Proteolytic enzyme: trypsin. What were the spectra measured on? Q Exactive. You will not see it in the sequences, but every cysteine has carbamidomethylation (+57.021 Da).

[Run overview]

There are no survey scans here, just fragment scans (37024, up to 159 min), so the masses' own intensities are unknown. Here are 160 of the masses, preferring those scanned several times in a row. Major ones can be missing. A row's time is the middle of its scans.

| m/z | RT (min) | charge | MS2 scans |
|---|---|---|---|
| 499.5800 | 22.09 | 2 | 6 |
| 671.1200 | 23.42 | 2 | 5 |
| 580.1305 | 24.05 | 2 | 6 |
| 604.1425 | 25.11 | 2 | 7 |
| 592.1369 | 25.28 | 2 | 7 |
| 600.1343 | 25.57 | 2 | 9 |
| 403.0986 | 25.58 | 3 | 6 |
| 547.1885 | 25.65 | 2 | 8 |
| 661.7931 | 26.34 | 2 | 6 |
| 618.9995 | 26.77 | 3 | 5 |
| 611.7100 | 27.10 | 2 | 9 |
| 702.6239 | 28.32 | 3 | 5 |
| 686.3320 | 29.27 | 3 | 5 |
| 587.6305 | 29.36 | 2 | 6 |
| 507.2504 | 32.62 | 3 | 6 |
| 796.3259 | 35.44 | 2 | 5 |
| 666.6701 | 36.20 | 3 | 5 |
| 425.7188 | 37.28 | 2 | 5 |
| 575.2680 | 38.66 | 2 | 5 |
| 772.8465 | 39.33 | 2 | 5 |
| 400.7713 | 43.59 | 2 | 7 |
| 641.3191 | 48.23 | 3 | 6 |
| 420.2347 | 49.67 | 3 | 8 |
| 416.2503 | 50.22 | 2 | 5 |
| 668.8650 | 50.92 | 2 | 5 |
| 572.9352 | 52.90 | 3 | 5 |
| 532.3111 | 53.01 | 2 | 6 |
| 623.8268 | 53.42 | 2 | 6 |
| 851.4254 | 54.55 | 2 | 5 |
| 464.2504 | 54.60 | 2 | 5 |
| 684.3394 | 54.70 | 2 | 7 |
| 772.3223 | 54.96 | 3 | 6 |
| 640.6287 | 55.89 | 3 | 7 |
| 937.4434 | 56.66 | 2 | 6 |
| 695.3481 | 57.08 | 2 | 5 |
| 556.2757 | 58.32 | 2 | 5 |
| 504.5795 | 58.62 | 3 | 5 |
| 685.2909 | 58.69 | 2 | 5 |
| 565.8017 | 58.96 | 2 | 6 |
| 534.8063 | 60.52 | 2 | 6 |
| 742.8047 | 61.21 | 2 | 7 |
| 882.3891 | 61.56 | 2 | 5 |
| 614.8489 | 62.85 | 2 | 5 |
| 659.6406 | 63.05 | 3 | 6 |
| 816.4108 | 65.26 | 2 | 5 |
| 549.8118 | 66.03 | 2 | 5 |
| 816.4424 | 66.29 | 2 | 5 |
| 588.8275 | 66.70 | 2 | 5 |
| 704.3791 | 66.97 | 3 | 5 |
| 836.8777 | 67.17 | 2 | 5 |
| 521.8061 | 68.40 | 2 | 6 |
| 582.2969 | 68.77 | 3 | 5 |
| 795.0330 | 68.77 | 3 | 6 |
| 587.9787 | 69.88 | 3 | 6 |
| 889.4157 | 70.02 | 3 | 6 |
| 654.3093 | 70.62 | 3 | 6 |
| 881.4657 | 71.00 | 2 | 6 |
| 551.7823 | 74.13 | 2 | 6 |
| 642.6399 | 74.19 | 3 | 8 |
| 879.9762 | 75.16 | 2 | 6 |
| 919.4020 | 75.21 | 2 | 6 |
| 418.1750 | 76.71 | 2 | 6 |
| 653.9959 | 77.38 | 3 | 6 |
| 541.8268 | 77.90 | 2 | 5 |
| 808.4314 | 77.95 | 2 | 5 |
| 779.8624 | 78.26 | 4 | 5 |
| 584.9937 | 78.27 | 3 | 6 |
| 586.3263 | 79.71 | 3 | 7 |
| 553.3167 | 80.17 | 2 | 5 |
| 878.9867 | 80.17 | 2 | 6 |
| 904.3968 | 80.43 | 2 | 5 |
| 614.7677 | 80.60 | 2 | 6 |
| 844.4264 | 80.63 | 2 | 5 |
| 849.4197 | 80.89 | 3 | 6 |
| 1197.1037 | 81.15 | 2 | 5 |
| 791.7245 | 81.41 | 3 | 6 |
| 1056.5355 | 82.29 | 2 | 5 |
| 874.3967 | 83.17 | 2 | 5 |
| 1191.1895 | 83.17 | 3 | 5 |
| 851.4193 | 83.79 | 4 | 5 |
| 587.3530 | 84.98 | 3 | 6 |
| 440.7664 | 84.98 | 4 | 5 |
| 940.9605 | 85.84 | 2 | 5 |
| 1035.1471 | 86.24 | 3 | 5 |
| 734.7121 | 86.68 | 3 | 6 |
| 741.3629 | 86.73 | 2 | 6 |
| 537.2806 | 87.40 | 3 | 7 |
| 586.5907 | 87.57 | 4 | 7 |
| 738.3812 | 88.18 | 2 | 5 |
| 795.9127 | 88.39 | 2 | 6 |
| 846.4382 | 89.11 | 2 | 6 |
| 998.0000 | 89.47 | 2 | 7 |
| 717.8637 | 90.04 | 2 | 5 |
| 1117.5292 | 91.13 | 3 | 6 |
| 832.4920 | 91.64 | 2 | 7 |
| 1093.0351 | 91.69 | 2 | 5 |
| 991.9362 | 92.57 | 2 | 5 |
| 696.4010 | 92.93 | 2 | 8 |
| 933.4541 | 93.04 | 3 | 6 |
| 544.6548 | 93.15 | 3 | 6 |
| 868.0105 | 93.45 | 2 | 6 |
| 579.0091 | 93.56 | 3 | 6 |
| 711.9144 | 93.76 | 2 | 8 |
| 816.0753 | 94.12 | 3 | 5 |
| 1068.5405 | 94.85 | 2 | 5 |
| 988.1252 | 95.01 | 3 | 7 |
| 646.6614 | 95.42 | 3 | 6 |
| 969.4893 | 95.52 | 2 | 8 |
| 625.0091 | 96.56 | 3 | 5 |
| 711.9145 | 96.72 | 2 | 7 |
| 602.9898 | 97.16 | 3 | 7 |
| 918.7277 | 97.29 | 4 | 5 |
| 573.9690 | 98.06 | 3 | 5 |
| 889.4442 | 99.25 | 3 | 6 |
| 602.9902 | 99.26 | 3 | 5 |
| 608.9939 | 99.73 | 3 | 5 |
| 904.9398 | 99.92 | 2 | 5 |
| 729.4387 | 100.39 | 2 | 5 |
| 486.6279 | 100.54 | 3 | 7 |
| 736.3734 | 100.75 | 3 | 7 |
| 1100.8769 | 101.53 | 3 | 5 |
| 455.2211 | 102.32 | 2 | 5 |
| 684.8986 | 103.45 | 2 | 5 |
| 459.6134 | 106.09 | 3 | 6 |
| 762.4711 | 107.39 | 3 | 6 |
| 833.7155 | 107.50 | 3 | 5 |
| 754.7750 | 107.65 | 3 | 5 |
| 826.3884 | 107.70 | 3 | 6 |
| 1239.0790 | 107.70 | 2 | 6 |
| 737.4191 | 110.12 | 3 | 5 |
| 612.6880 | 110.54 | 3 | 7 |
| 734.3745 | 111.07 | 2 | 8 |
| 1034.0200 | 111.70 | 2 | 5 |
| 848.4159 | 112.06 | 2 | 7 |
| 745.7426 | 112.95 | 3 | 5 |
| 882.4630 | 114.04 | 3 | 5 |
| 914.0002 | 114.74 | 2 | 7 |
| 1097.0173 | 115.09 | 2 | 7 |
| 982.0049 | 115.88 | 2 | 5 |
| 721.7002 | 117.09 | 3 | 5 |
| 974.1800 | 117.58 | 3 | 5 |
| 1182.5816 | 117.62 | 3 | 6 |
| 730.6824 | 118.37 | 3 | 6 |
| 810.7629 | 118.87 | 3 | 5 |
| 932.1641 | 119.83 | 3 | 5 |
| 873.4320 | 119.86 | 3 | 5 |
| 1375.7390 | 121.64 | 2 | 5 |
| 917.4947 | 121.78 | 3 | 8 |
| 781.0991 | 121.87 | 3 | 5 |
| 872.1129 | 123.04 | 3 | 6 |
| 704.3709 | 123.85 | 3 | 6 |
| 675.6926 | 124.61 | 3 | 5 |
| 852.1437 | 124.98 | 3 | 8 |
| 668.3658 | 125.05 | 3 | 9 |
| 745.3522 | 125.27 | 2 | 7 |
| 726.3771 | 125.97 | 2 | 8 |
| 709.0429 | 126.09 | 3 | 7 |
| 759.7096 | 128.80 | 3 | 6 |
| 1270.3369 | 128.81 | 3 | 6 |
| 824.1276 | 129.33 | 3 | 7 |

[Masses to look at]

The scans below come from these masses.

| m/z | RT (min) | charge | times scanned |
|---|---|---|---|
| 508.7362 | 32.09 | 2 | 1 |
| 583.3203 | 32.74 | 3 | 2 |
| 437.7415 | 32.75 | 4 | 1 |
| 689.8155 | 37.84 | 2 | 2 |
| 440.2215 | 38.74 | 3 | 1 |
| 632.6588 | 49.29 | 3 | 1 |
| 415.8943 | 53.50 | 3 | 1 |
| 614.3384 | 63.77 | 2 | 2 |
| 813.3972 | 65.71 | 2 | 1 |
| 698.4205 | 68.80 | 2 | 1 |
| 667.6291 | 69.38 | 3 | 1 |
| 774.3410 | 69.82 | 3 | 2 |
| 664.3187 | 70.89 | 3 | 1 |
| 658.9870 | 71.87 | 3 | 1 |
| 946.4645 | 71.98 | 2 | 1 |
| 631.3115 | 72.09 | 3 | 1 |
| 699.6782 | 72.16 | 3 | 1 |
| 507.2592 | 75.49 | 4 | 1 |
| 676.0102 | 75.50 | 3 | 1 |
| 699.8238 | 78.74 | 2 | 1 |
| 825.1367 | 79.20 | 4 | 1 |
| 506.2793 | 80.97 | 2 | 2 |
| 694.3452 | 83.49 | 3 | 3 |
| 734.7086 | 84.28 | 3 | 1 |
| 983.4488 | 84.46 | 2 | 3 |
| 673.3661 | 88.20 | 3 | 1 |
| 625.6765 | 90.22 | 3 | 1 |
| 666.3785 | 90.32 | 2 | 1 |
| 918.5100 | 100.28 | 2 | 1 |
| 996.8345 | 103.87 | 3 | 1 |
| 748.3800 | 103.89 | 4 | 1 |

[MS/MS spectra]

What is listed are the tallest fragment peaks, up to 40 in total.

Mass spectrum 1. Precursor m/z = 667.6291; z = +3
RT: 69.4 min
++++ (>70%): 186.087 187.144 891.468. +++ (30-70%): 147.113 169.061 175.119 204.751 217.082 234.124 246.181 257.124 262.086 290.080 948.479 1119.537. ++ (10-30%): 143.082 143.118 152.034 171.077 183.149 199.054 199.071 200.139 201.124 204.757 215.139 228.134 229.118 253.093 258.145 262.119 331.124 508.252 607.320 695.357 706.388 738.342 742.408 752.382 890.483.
Assignment: CEFNDHEAFVEVYDVK [65%]
Peak identities:
mz,ion
147.113,y1
246.181,y2
752.382,y6
290.080,b2
262.086,a2

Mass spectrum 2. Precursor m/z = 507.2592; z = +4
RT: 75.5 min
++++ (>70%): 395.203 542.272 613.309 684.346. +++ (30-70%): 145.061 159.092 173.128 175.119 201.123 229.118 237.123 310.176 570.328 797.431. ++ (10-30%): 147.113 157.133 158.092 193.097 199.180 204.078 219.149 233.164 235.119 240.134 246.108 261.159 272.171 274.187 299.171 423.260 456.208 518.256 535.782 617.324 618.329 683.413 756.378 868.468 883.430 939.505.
Assignment: SGTVEPHELHAALAAFGYR [99%]
Peak identities:
mz,ion
175.119,y1
395.203,y3
542.272,y4
613.309,y5
684.346,y6
797.431,y7
868.468,y8
939.505,y9
145.061,b2
246.108,b3
158.092,y1-NH3
456.208,b5-H2O
173.128,int. TV-CO
201.123,int. TV
229.118,int. VE
235.119,int. PH

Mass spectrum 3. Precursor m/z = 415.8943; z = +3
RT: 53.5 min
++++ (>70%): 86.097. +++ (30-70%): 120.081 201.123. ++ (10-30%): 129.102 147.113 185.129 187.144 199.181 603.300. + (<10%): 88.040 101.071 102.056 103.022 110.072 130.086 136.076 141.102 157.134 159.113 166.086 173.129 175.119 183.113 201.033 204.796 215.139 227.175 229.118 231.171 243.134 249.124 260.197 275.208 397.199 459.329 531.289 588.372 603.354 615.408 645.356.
Assignment: DLQDSVEALKK [85%]
Peak identities:
mz,ion
147.113,y1
275.208,y2
459.329,y4
588.372,y5
229.118,b2
129.102,y1-H2O
130.086,y1-NH3
88.040,a1
201.123,a2
157.134,int. AL-CO
185.129,int. AL
86.097,L/I immonium
101.071,Q immonium
102.056,E immonium

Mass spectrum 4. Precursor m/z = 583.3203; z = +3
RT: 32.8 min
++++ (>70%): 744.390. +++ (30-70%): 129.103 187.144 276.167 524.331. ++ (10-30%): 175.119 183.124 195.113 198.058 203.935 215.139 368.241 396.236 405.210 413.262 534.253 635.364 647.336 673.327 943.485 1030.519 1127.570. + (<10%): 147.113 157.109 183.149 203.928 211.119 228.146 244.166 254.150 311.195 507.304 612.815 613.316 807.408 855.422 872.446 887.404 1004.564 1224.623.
Assignment: RAPAKPPSAQPLEETR [99%]
Peak identities:
mz,ion
175.119,y1
276.167,y2
405.210,y3
534.253,y4
647.336,y5
744.390,y6
872.446,y7
943.485,y8
1030.519,y9
1127.570,y10
1224.623,y11
612.815,y11^2
228.146,b2
396.236,b4
524.331,b5
311.195,b6^2
1004.564,b10
157.109,y1-H2O
855.422,y7-NH3
211.119,b2-NH3
507.304,b5-NH3
368.241,a4
195.113,int. PP
613.316,y11^2 iso1

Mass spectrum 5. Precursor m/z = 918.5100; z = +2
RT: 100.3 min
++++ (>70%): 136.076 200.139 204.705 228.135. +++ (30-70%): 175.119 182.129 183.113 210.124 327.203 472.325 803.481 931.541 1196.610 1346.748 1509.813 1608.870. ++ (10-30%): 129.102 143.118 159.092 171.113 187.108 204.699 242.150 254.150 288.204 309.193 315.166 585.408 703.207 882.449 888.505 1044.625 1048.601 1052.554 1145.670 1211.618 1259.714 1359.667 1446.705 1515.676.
Assignment: QVVYSNTIQSMIAIIR [99%]
Peak identities:
mz,ion
175.119,y1
288.204,y2
472.325,y4
585.408,y5
803.481,y7
931.541,y8
1044.625,y9
1145.670,y10
1259.714,y11
1346.748,y12
1509.813,y13
1608.870,y14
228.135,b2
327.203,b3
210.124,b2-H2O
309.193,b3-H2O
200.139,a2
242.150,int. IQ
136.076,Y immonium

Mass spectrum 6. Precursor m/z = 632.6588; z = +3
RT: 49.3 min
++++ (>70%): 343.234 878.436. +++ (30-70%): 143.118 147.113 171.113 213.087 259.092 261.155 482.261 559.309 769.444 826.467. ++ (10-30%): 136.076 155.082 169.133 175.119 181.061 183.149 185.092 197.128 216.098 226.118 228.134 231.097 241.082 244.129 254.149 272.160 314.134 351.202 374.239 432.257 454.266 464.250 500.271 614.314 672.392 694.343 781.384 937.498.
Assignment: EEKLPDTEQGPISEPVK [99%]
Peak identities:
mz,ion
147.113,y1
343.234,y3
559.309,y5
672.392,y6
769.444,y7
826.467,y8
259.092,b2
500.271,b4
454.266,y4-H2O
937.498,y9-NH3
241.082,b2-H2O
185.092,b3-H2O^2
482.261,b4-H2O
694.343,b6-H2O
231.097,a2
155.082,int. GP
169.133,int. PV-CO
197.128,int. PV
213.087,int. PD
314.134,int. PDT

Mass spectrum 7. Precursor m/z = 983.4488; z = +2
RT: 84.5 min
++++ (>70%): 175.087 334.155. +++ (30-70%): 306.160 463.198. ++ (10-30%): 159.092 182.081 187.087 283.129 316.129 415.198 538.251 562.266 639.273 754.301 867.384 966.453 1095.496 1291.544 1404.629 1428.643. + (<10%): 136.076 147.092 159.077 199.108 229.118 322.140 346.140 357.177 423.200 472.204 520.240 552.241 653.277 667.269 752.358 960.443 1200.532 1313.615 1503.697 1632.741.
Assignment: FWEVISDEHGIDPTGTY [99%]
Peak identities:
mz,ion
182.081,y1
283.129,y2
538.251,y5
653.277,y6
960.443,y9
1291.544,y12
1404.629,y13
1503.697,y14
752.358,y14^2
1632.741,y15
334.155,b2
463.198,b3
562.266,b4
1200.532,b10
1313.615,b11
1428.643,b12
322.140,y3-H2O
520.240,y5-H2O
306.160,a2
159.077,int. TG
199.108,int. PT
229.118,int. EV
316.129,int. WE
357.177,int. PTGT
415.198,int. WEV
423.200,int. HGID
136.076,Y immonium
159.092,W immonium

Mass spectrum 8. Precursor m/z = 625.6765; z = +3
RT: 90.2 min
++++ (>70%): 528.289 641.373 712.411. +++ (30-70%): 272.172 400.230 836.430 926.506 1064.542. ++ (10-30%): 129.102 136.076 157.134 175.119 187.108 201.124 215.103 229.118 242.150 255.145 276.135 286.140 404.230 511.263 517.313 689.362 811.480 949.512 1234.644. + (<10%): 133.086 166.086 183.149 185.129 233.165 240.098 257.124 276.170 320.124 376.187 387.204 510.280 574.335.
Assignment: KFQIGDFIDVAIQQPR [99%]
Peak identities:
mz,ion
175.119,y1
272.172,y2
400.230,y3
528.289,y4
641.373,y5
712.411,y6
811.480,y7
926.506,y8
276.170,b2
404.230,b3
517.313,b4
574.335,b5
689.362,b6
836.430,b7
949.512,b8
1064.542,b9
1234.644,b11
255.145,y2-NH3
510.280,y4-H2O
511.263,y4-NH3
387.204,b3-NH3
157.134,int. AI-CO
185.129,int. AI
187.108,int. DV-CO
201.124,int. ID-CO
215.103,int. DV
229.118,int. ID
242.150,int. QI
257.124,int. QQ
276.135,int. FQ
286.140,int. IGD
320.124,int. GDF
376.187,int. DFI

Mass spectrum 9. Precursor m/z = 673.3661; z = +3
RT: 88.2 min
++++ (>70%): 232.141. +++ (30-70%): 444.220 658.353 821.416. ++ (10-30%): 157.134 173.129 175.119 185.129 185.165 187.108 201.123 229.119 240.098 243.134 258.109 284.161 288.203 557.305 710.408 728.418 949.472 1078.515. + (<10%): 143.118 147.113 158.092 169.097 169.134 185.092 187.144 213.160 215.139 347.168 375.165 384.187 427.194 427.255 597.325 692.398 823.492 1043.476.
Assignment: LALETTVLVEQYTLPDGR [99%]
Peak identities:
mz,ion
175.119,y1
232.141,y2
347.168,y3
444.220,y4
557.305,y5
658.353,y6
821.416,y7
949.472,y8
1078.515,y9
185.129,b2
427.255,b4
728.418,b7
158.092,y1-NH3
427.194,y4-NH3
710.408,b7-H2O
823.492,b8-H2O
157.134,a2
173.129,int. TV-CO
185.165,int. VL-CO
187.144,int. TL-CO
201.123,int. TV
213.160,int. VL
215.139,int. TL
229.119,int. VE
240.098,int. EQ-H2O
243.134,int. LE
258.109,int. EQ

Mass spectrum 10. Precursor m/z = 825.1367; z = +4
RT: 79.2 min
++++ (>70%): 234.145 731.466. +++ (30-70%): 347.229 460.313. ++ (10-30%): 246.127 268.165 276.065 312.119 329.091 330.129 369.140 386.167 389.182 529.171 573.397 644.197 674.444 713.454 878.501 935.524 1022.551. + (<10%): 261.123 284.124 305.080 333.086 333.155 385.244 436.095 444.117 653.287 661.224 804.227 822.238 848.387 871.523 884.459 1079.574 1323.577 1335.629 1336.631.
Assignment: EAEGCDCLQGFQLTHSLGGGTGSGM(ox)GTLLISK [90%]
Peak identities:
mz,ion
234.145,y2
347.229,y3
460.313,y4
573.397,y5
674.444,y6
731.466,y7
878.501,y8
935.524,y9
1022.551,y10
1079.574,y11
330.129,b3
822.238,b7
713.454,y7-H2O
871.523,y9-CH4SO
312.119,b3-H2O
369.140,b4-H2O
529.171,b5-H2O
644.197,b6-H2O
804.227,b7-H2O
276.065,int. CD
333.086,int. GCD
333.155,int. QGF
385.244,int. GTLL
436.095,int. CDC

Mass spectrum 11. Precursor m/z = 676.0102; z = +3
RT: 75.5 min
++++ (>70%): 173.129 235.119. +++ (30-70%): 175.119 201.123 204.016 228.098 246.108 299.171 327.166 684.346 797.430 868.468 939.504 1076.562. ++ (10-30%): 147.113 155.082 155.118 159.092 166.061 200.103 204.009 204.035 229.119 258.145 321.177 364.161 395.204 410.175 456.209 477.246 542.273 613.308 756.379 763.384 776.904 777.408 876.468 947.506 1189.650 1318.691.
Same neutral mass as scan 2, in a different charge state and at about the same time. Recurring here: that scan's y1, y3, y4, y5, y6, y7, y8 and y9.
Assignment: SGTVEPHELHAALAAFGYR [99%]
Peak identities:
mz,ion
175.119,y1
395.204,y3
542.273,y4
613.308,y5
684.346,y6
797.430,y7
868.468,y8
939.504,y9
1076.562,y10
1189.650,y11
1318.691,y12
776.904,y14^2
246.108,b3
228.098,b3-H2O
327.166,b4-H2O
456.209,b5-H2O
173.129,int. TV-CO
201.123,int. TV
229.119,int. VE
235.119,int. PH
258.145,int. GTV
364.161,int. EPH
477.246,int. PHEL
777.408,y14^2 iso1

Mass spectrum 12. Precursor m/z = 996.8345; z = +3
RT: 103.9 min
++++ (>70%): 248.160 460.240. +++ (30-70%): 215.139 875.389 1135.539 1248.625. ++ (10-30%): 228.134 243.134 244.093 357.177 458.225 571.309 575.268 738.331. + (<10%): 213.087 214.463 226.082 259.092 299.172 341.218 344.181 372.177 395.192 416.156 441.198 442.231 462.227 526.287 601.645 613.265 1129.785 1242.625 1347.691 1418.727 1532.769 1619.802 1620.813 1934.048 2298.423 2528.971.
Assignment: TLENLALEEIDQSNAVLFIHYDPDTK [99%]
Peak identities:
mz,ion
248.160,y2
460.240,y4
575.268,y5
738.331,y6
875.389,y7
1135.539,y9
1248.625,y10
1347.691,y11
1418.727,y12
1532.769,y13
1619.802,y14
215.139,b2
344.181,b3
458.225,b4
571.309,b5
442.231,y4-H2O
441.198,b4-NH3
213.087,int. DP
226.082,int. EN-H2O
228.134,int. NL
243.134,int. LE
244.093,int. EN
259.092,int. EE
299.172,int. NLA
357.177,int. LEN
372.177,int. LEE
416.156,int. HYD
1620.813,y14 iso1

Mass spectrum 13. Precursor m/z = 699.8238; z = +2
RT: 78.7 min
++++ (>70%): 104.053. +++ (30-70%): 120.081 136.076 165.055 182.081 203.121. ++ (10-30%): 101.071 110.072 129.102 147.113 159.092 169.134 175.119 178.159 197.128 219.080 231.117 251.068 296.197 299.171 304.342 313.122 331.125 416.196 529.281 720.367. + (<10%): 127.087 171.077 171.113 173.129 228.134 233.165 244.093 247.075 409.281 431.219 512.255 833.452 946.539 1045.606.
Assignment: MVINALNSGADMY [85%]
Peak identities:
mz,ion
182.081,y1
313.122,y2
231.117,b2
529.281,b5
512.255,b5-NH3
203.121,a2
219.080,int. DM-CO
228.134,int. IN
244.093,int. GAD
247.075,int. DM
299.171,int. INA
331.125,int. SGAD
104.053,M immonium
136.076,Y immonium

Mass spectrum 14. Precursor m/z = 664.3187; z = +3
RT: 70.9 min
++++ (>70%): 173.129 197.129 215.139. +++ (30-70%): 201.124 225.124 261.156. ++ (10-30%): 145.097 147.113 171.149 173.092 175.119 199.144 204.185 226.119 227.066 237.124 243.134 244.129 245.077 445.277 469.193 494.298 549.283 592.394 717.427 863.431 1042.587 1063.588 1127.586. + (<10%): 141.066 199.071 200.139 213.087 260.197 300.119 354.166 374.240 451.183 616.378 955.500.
Assignment: ELEDAVDRAEAAEM(ox)ALNK [90%]
Peak identities:
mz,ion
147.113,y1
261.156,y2
374.240,y3
445.277,y4
863.431,y8
243.134,b2
244.129,y2-NH3
225.124,b2-H2O
354.166,b3-H2O
469.193,b4-H2O
215.139,a2

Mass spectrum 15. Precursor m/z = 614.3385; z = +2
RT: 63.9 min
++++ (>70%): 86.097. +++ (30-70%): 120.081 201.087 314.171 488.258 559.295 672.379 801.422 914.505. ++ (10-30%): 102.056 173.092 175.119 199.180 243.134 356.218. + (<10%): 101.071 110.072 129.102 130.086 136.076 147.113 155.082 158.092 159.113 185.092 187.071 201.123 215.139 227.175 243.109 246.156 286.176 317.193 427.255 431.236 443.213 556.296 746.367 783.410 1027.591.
Assignment: LAEIEALGQQR [90%]
Peak identities:
mz,ion
175.119,y1
431.236,y3
488.258,y4
672.379,y6
801.422,y7
914.505,y8
314.171,b3
427.255,b4
556.296,b5
158.092,y1-NH3
783.410,y7-H2O
286.176,a3
173.092,int. AE-CO
201.087,int. AE
215.139,int. EI-CO
243.134,int. EI
443.213,int. AEIE
86.097,L/I immonium
101.071,Q immonium
102.056,E immonium

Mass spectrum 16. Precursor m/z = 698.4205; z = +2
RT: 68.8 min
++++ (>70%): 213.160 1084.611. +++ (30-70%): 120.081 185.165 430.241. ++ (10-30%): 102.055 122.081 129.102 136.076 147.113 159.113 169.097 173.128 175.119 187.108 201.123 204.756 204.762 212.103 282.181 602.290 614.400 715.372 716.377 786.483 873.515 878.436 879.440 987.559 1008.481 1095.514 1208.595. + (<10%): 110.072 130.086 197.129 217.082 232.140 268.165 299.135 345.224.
Assignment: IVVPNSTAGLVIGR [99%]
Peak identities:
mz,ion
175.119,y1
232.140,y2
345.224,y3
614.400,y6
786.483,y8
873.515,y9
987.559,y10
1084.611,y11
213.160,b2
185.165,a2
299.135,int. PNS

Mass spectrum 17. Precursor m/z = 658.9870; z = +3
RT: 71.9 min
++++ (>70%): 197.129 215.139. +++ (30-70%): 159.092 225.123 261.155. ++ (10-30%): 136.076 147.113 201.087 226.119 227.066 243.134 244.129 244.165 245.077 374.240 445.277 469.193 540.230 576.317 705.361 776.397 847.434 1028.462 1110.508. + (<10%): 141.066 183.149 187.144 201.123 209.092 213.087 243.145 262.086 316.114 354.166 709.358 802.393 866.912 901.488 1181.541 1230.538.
Relative to scan 14, this peptide measures about 16.00 Da lighter. Recurring here: scan 14's b2, y1, y2, y3 and y4. Moved by the same mass: that scan's y8 to 847.434.
Assignment: ELEDAVDRAEAAEMALNK [99%]
Peak identities:
mz,ion
147.113,y1
261.155,y2
374.240,y3
445.277,y4
576.317,y5
705.361,y6
776.397,y7
847.434,y8
709.358,y13^2
802.393,y15^2
866.912,y16^2
243.134,b2
243.145,y2-H2O
244.129,y2-NH3
225.123,b2-H2O
354.166,b3-H2O
469.193,b4-H2O
540.230,b5-H2O
1110.508,b10-H2O
1181.541,b11-H2O
215.139,a2
201.087,int. AE
227.066,int. ED-H2O
245.077,int. ED
316.114,int. EDA

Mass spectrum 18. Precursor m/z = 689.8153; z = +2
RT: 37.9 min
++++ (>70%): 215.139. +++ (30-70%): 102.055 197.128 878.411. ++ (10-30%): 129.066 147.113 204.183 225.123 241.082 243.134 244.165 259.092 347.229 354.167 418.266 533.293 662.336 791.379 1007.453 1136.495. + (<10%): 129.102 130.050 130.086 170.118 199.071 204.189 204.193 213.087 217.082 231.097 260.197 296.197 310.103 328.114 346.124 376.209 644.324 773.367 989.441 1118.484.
Assignment: EIEESEEDASIK [99%]
Peak identities:
mz,ion
147.113,y1
260.197,y2
347.229,y3
418.266,y4
533.293,y5
662.336,y6
791.379,y7
878.411,y8
1007.453,y9
1136.495,y10
243.134,b2
129.102,y1-H2O
130.086,y1-NH3
644.324,y6-H2O
773.367,y7-H2O
989.441,y9-H2O
1118.484,y10-H2O
225.123,b2-H2O
354.167,b3-H2O
102.055,a1
215.139,a2
199.071,int. ES-H2O
217.082,int. ES
231.097,int. EE-CO
241.082,int. EE-H2O
259.092,int. EE
328.114,int. EES-H2O
346.124,int. EES

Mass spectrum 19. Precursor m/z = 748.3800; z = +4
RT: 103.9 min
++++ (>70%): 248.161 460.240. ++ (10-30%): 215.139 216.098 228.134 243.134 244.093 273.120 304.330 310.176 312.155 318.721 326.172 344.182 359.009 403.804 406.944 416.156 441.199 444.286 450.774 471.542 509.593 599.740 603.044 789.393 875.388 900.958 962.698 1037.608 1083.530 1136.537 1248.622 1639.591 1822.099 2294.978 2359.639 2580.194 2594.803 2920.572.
Assignment: TLENLALEEIDQSNAVLFIHYDPDTK selected as M+2 [60%]
Peak identities:
mz,ion
248.161,y2
460.240,y4
875.388,y7
1248.622,y10
215.139,b2
344.182,b3
326.172,b3-H2O
441.199,b4-NH3
273.120,int. SNA
416.156,int. HYD

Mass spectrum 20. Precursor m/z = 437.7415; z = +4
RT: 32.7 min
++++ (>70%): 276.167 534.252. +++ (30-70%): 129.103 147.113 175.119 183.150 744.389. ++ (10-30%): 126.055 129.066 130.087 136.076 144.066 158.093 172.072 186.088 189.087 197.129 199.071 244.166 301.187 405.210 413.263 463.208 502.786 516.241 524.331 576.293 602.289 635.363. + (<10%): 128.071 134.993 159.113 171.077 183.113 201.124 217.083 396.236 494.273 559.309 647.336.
Same neutral mass as scan 4, at another charge and at about the same time. Shared peaks include that scan's b4, b5, y1, y2, y3, y4, y5 and y6.
Assignment: RAPAKPPSAQPLEETR [99%]
Peak identities:
mz,ion
175.119,y1
276.167,y2
405.210,y3
534.252,y4
647.336,y5
744.389,y6
396.236,b4
524.331,b5
502.786,b10^2
158.093,y1-NH3
516.241,y4-H2O
494.273,b10-NH3^2

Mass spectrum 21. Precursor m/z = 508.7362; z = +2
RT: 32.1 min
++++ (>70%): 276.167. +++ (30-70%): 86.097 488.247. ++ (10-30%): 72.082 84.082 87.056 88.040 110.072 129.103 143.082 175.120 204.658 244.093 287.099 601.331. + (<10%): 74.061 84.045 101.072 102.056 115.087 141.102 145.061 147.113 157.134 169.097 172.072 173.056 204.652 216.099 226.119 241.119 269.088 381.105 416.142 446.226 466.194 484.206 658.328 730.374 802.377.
Assignment: DGNELPDTR [99%]
Peak identities:
mz,ion
175.120,y1
276.167,y2
488.247,y4
601.331,y5
730.374,y6
173.056,b2
287.099,b3
416.142,b4
269.088,b3-H2O
88.040,a1
145.061,a2
172.072,int. GN
216.099,int. NE-CO
244.093,int. NE
74.061,T immonium
84.045,E-H2O immonium
86.097,L/I immonium
87.056,N immonium
102.056,E immonium

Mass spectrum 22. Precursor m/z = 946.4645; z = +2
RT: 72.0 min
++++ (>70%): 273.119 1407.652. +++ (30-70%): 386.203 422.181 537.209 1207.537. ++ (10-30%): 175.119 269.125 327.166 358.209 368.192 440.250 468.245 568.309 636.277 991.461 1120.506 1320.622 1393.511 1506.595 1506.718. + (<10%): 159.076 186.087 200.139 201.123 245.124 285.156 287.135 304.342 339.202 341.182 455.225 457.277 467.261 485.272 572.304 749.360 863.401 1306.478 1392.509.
Assignment: TGNLVSLSEQNLVDCSR [99%]
Peak identities:
mz,ion
175.119,y1
422.181,y3
537.209,y4
636.277,y5
749.360,y6
863.401,y7
991.461,y8
1120.506,y9
1207.537,y10
1320.622,y11
1407.652,y12
1506.718,y13
159.076,b2
273.119,b3
386.203,b4
485.272,b5
572.304,b6
368.192,b4-H2O
467.261,b5-H2O
468.245,b5-NH3
245.124,a3
358.209,a4
457.277,a5
201.123,int. SL
285.156,int. GNL

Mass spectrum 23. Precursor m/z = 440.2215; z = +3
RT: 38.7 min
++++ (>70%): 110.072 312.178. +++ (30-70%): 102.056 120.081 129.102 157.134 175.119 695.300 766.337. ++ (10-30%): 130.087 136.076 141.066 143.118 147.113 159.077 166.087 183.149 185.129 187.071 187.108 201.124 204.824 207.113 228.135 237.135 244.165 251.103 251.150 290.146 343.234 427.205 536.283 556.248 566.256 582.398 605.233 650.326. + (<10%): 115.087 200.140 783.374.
Assignment: GEVHLNIEDHR [99%]
Peak identities:
mz,ion
175.119,y1
312.178,y2
427.205,y3
556.248,y4
783.374,y6
187.071,b2
536.283,b5
650.326,b6
159.077,a2
200.140,int. LN-CO
228.135,int. LN
237.135,int. VH
251.150,int. HL
102.056,E immonium
110.072,H immonium

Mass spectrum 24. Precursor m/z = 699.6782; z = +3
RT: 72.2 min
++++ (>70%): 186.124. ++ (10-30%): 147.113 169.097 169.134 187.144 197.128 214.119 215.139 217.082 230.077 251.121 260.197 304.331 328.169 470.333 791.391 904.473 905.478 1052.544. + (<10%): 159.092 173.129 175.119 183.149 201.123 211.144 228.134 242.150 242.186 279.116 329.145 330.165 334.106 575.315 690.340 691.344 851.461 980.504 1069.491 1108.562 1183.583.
Assignment: NVDTLADM(ox)IQEHDEPILK [99%]
Peak identities:
mz,ion
147.113,y1
260.197,y2
187.144,y3^2
470.333,y4
851.461,y7
980.504,y8
1108.562,y9
214.119,b2
329.145,b3
242.186,y2-H2O
186.124,a2
183.149,int. PI-CO
211.144,int. PI
217.082,int. DT
242.150,int. IQ
330.165,int. DTL
334.106,int. ADM(ox)
Probably co-isolated: LTMFLTDSNNIK (2+), giving b2 215.139, y5 575.315, y6 690.340, y7 791.391, y8 904.473

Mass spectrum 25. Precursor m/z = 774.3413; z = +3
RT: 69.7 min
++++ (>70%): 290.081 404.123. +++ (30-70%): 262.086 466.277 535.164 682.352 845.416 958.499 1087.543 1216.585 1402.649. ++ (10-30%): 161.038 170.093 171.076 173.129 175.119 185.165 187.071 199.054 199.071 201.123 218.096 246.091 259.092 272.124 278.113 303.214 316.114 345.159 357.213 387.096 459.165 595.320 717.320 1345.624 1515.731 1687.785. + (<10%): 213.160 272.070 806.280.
Assignment: CENMVGDIGEEELYSEYRK [99%]
Peak identities:
mz,ion
303.214,y2
466.277,y3
595.320,y4
682.352,y5
845.416,y6
958.499,y7
1087.543,y8
1216.585,y9
1345.624,y10
1402.649,y11
1515.731,y12
1687.785,y14
290.081,b2
404.123,b3
535.164,b4
806.280,b7
272.070,b2-H2O
387.096,b3-NH3
262.086,a2
187.071,int. GE
218.096,int. NM-CO
246.091,int. NM
259.092,int. EE
272.124,int. VGD
316.114,int. GEE
345.159,int. NMV

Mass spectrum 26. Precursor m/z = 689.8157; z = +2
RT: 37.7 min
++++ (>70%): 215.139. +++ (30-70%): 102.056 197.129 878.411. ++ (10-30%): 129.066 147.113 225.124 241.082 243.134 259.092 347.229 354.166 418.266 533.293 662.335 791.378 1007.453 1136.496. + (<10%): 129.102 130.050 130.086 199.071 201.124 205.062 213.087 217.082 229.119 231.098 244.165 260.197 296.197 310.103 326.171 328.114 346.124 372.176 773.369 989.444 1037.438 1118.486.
The same precursor as scan 18 and at about the same time. Recurring here: scan 18's y3, y4, y5, y6, y7, y8, y9 and y10.
Assignment: EIEESEEDASIK [99%]
Peak identities:
mz,ion
147.113,y1
260.197,y2
347.229,y3
418.266,y4
533.293,y5
662.335,y6
791.378,y7
878.411,y8
1007.453,y9
1136.496,y10
243.134,b2
372.176,b3
129.102,y1-H2O
130.086,y1-NH3
773.369,y7-H2O
989.444,y9-H2O
1118.486,y10-H2O
225.124,b2-H2O
354.166,b3-H2O
102.056,a1
215.139,a2
199.071,int. ES-H2O
201.124,int. SI
217.082,int. ES
231.098,int. EE-CO
241.082,int. EE-H2O
259.092,int. EE
328.114,int. EES-H2O
346.124,int. EES

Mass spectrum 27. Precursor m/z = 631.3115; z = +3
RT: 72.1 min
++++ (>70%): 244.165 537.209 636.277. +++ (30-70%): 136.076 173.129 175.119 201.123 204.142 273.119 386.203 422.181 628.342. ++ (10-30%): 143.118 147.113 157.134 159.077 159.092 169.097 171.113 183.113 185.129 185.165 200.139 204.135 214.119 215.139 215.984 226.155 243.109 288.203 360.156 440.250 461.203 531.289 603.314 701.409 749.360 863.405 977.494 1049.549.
Same neutral mass as scan 22, in a different charge state and at about the same time. The peaks in common include scan 22's b3, b4, y1, y3, y4, y5, y6 and y7.
Assignment: TGNLVSLSEQNLVDCSR [99%]
Peak identities:
mz,ion
175.119,y1
422.181,y3
537.209,y4
636.277,y5
749.360,y6
863.405,y7
159.077,b2
273.119,b3
386.203,b4

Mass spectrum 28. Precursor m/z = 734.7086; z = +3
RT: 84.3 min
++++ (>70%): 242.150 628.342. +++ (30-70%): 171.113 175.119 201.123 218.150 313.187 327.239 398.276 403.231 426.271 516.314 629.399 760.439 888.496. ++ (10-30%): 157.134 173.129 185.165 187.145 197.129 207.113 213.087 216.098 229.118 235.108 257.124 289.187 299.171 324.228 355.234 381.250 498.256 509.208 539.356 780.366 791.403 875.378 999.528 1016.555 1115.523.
Assignment: LGAIALGSDDSDAQQMLLNAAK [99%]
Peak identities:
mz,ion
218.150,y2
289.187,y3
403.231,y4
516.314,y5
629.399,y6
760.439,y7
888.496,y8
1016.555,y9
171.113,b2
242.150,b3
355.234,b4
426.271,b5
539.356,b6
1115.523,b12
201.123,y2-NH3
999.528,y9-NH3
327.239,a4
398.276,a5
257.124,int. QQ
299.171,int. LNA
313.187,int. GAIA

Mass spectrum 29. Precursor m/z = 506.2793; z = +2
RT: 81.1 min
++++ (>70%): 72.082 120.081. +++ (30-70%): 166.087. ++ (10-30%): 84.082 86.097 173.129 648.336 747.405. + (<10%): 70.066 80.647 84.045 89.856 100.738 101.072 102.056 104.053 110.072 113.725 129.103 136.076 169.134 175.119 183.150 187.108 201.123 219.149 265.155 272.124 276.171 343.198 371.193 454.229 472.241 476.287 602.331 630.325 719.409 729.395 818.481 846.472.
Assignment: KFTVGDVVF [99%]
Peak identities:
mz,ion
166.087,y1
265.155,y2
276.171,b2
476.287,b4
648.336,b6
747.405,b7
846.472,b8
630.325,b6-H2O
729.395,b7-H2O
719.409,a7
818.481,a8
173.129,int. TV-CO
201.123,int. TV
272.124,int. VGD
371.193,int. VGDV
72.082,V immonium
84.082,K-NH3 immonium
120.081,F immonium

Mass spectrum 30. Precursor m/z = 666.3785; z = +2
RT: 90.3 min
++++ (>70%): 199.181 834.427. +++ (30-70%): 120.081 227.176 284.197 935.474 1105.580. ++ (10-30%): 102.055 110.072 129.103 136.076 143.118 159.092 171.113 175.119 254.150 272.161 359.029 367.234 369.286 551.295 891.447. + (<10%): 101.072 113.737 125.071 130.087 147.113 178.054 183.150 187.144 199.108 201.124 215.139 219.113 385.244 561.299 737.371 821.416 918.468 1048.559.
Assignment: LLGITPWTQFR [99%]
Peak identities:
mz,ion
175.119,y1
551.295,y4
737.371,y5
834.427,y6
935.474,y7
1048.559,y8
1105.580,y9
227.176,b2
284.197,b3
199.181,a2
143.118,int. LG-CO
171.113,int. LG
187.144,int. IT-CO
199.108,int. TP
215.139,int. IT
254.150,int. GIT-H2O
272.161,int. GIT
385.244,int. LGIT
101.072,Q immonium
120.081,F immonium
159.092,W immonium

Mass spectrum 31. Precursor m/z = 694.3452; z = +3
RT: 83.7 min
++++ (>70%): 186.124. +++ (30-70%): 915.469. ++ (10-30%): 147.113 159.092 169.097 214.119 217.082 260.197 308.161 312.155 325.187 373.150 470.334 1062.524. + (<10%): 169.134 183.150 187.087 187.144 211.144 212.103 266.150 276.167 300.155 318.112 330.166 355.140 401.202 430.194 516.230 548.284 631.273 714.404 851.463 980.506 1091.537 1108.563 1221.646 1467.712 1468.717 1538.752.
Against scan 24, this peptide measures about 16.00 Da lighter. The peaks in common include that scan's b2, y1, y2, y3^2, y4, y7, y8 and y9.
Assignment: NVDTLADMIQEHDEPILK [99%]
Peak identities:
mz,ion
147.113,y1
260.197,y2
187.144,y3^2
470.334,y4
714.404,y6
851.463,y7
980.506,y8
1108.563,y9
1221.646,y10
1467.712,y12
1538.752,y13
214.119,b2
430.194,b4
1091.537,y9-NH3
186.124,a2
183.150,int. PI-CO
211.144,int. PI
217.082,int. DT
300.155,int. LAD
312.155,int. DTL-H2O
318.112,int. ADM
330.166,int. DTL
401.202,int. DTLA
1468.717,y12 iso1

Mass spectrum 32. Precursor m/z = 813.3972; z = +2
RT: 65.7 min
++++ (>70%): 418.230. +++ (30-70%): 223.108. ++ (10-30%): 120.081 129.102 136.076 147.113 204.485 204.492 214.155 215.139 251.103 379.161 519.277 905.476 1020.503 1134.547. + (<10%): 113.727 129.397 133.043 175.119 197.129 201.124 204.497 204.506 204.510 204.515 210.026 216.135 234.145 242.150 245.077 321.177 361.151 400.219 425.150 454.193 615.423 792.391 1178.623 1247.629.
Assignment: SYQINDLCLTPSSK [99%]
Peak identities:
mz,ion
147.113,y1
234.145,y2
321.177,y3
418.230,y4
519.277,y5
792.391,y7
905.476,y8
1020.503,y9
1134.547,y10
1247.629,y11
251.103,b2
379.161,b3
129.102,y1-H2O
216.135,y2-H2O
400.219,y4-H2O
361.151,b3-H2O
223.108,a2
197.129,int. LT-H2O
214.155,int. QI-CO
215.139,int. LT
242.150,int. QI
133.043,C(cam) immonium
136.076,Y immonium

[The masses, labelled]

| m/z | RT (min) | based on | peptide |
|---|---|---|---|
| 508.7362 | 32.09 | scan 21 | DGNELPDTR |
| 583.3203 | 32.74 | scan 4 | RAPAKPPSAQPLEETR |
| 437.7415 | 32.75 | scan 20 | RAPAKPPSAQPLEETR |
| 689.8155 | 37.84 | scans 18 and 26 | EIEESEEDASIK |
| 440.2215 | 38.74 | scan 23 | GEVHLNIEDHR |
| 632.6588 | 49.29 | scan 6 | EEKLPDTEQGPISEPVK |
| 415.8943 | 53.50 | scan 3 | DLQDSVEALKK |
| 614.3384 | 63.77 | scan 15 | LAEIEALGQQR |
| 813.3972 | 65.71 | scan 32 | SYQINDLCLTPSSK |
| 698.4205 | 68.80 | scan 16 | IVVPNSTAGLVIGR |
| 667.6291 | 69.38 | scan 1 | CEFNDHEAFVEVYDVK (uncertain) |
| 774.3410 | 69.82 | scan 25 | CENMVGDIGEEELYSEYRK |
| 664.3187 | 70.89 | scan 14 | ELEDAVDRAEAAEM(ox)ALNK |
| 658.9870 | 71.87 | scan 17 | ELEDAVDRAEAAEMALNK |
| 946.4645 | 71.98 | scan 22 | TGNLVSLSEQNLVDCSR |
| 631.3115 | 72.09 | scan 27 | TGNLVSLSEQNLVDCSR |
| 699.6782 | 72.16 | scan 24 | NVDTLADM(ox)IQEHDEPILK |
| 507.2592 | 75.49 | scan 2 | SGTVEPHELHAALAAFGYR |
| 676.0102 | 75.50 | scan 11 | SGTVEPHELHAALAAFGYR |
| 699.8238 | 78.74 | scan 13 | MVINALNSGADMY |
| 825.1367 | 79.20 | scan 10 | EAEGCDCLQGFQLTHSLGGGTGSGM(ox)GTLLISK |
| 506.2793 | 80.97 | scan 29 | KFTVGDVVF |
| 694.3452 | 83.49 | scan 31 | NVDTLADMIQEHDEPILK |
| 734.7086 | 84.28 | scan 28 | LGAIALGSDDSDAQQMLLNAAK |
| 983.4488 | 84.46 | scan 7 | FWEVISDEHGIDPTGTY |
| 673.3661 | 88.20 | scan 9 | LALETTVLVEQYTLPDGR |
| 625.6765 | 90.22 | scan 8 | KFQIGDFIDVAIQQPR |
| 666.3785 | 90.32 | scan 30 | LLGITPWTQFR |
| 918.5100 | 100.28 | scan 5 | QVVYSNTIQSMIAIIR |
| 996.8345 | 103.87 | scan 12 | TLENLALEEIDQSNAVLFIHYDPDTK |
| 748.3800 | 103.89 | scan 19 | TLENLALEEIDQSNAVLFIHYDPDTK selected as M+2 (uncertain) |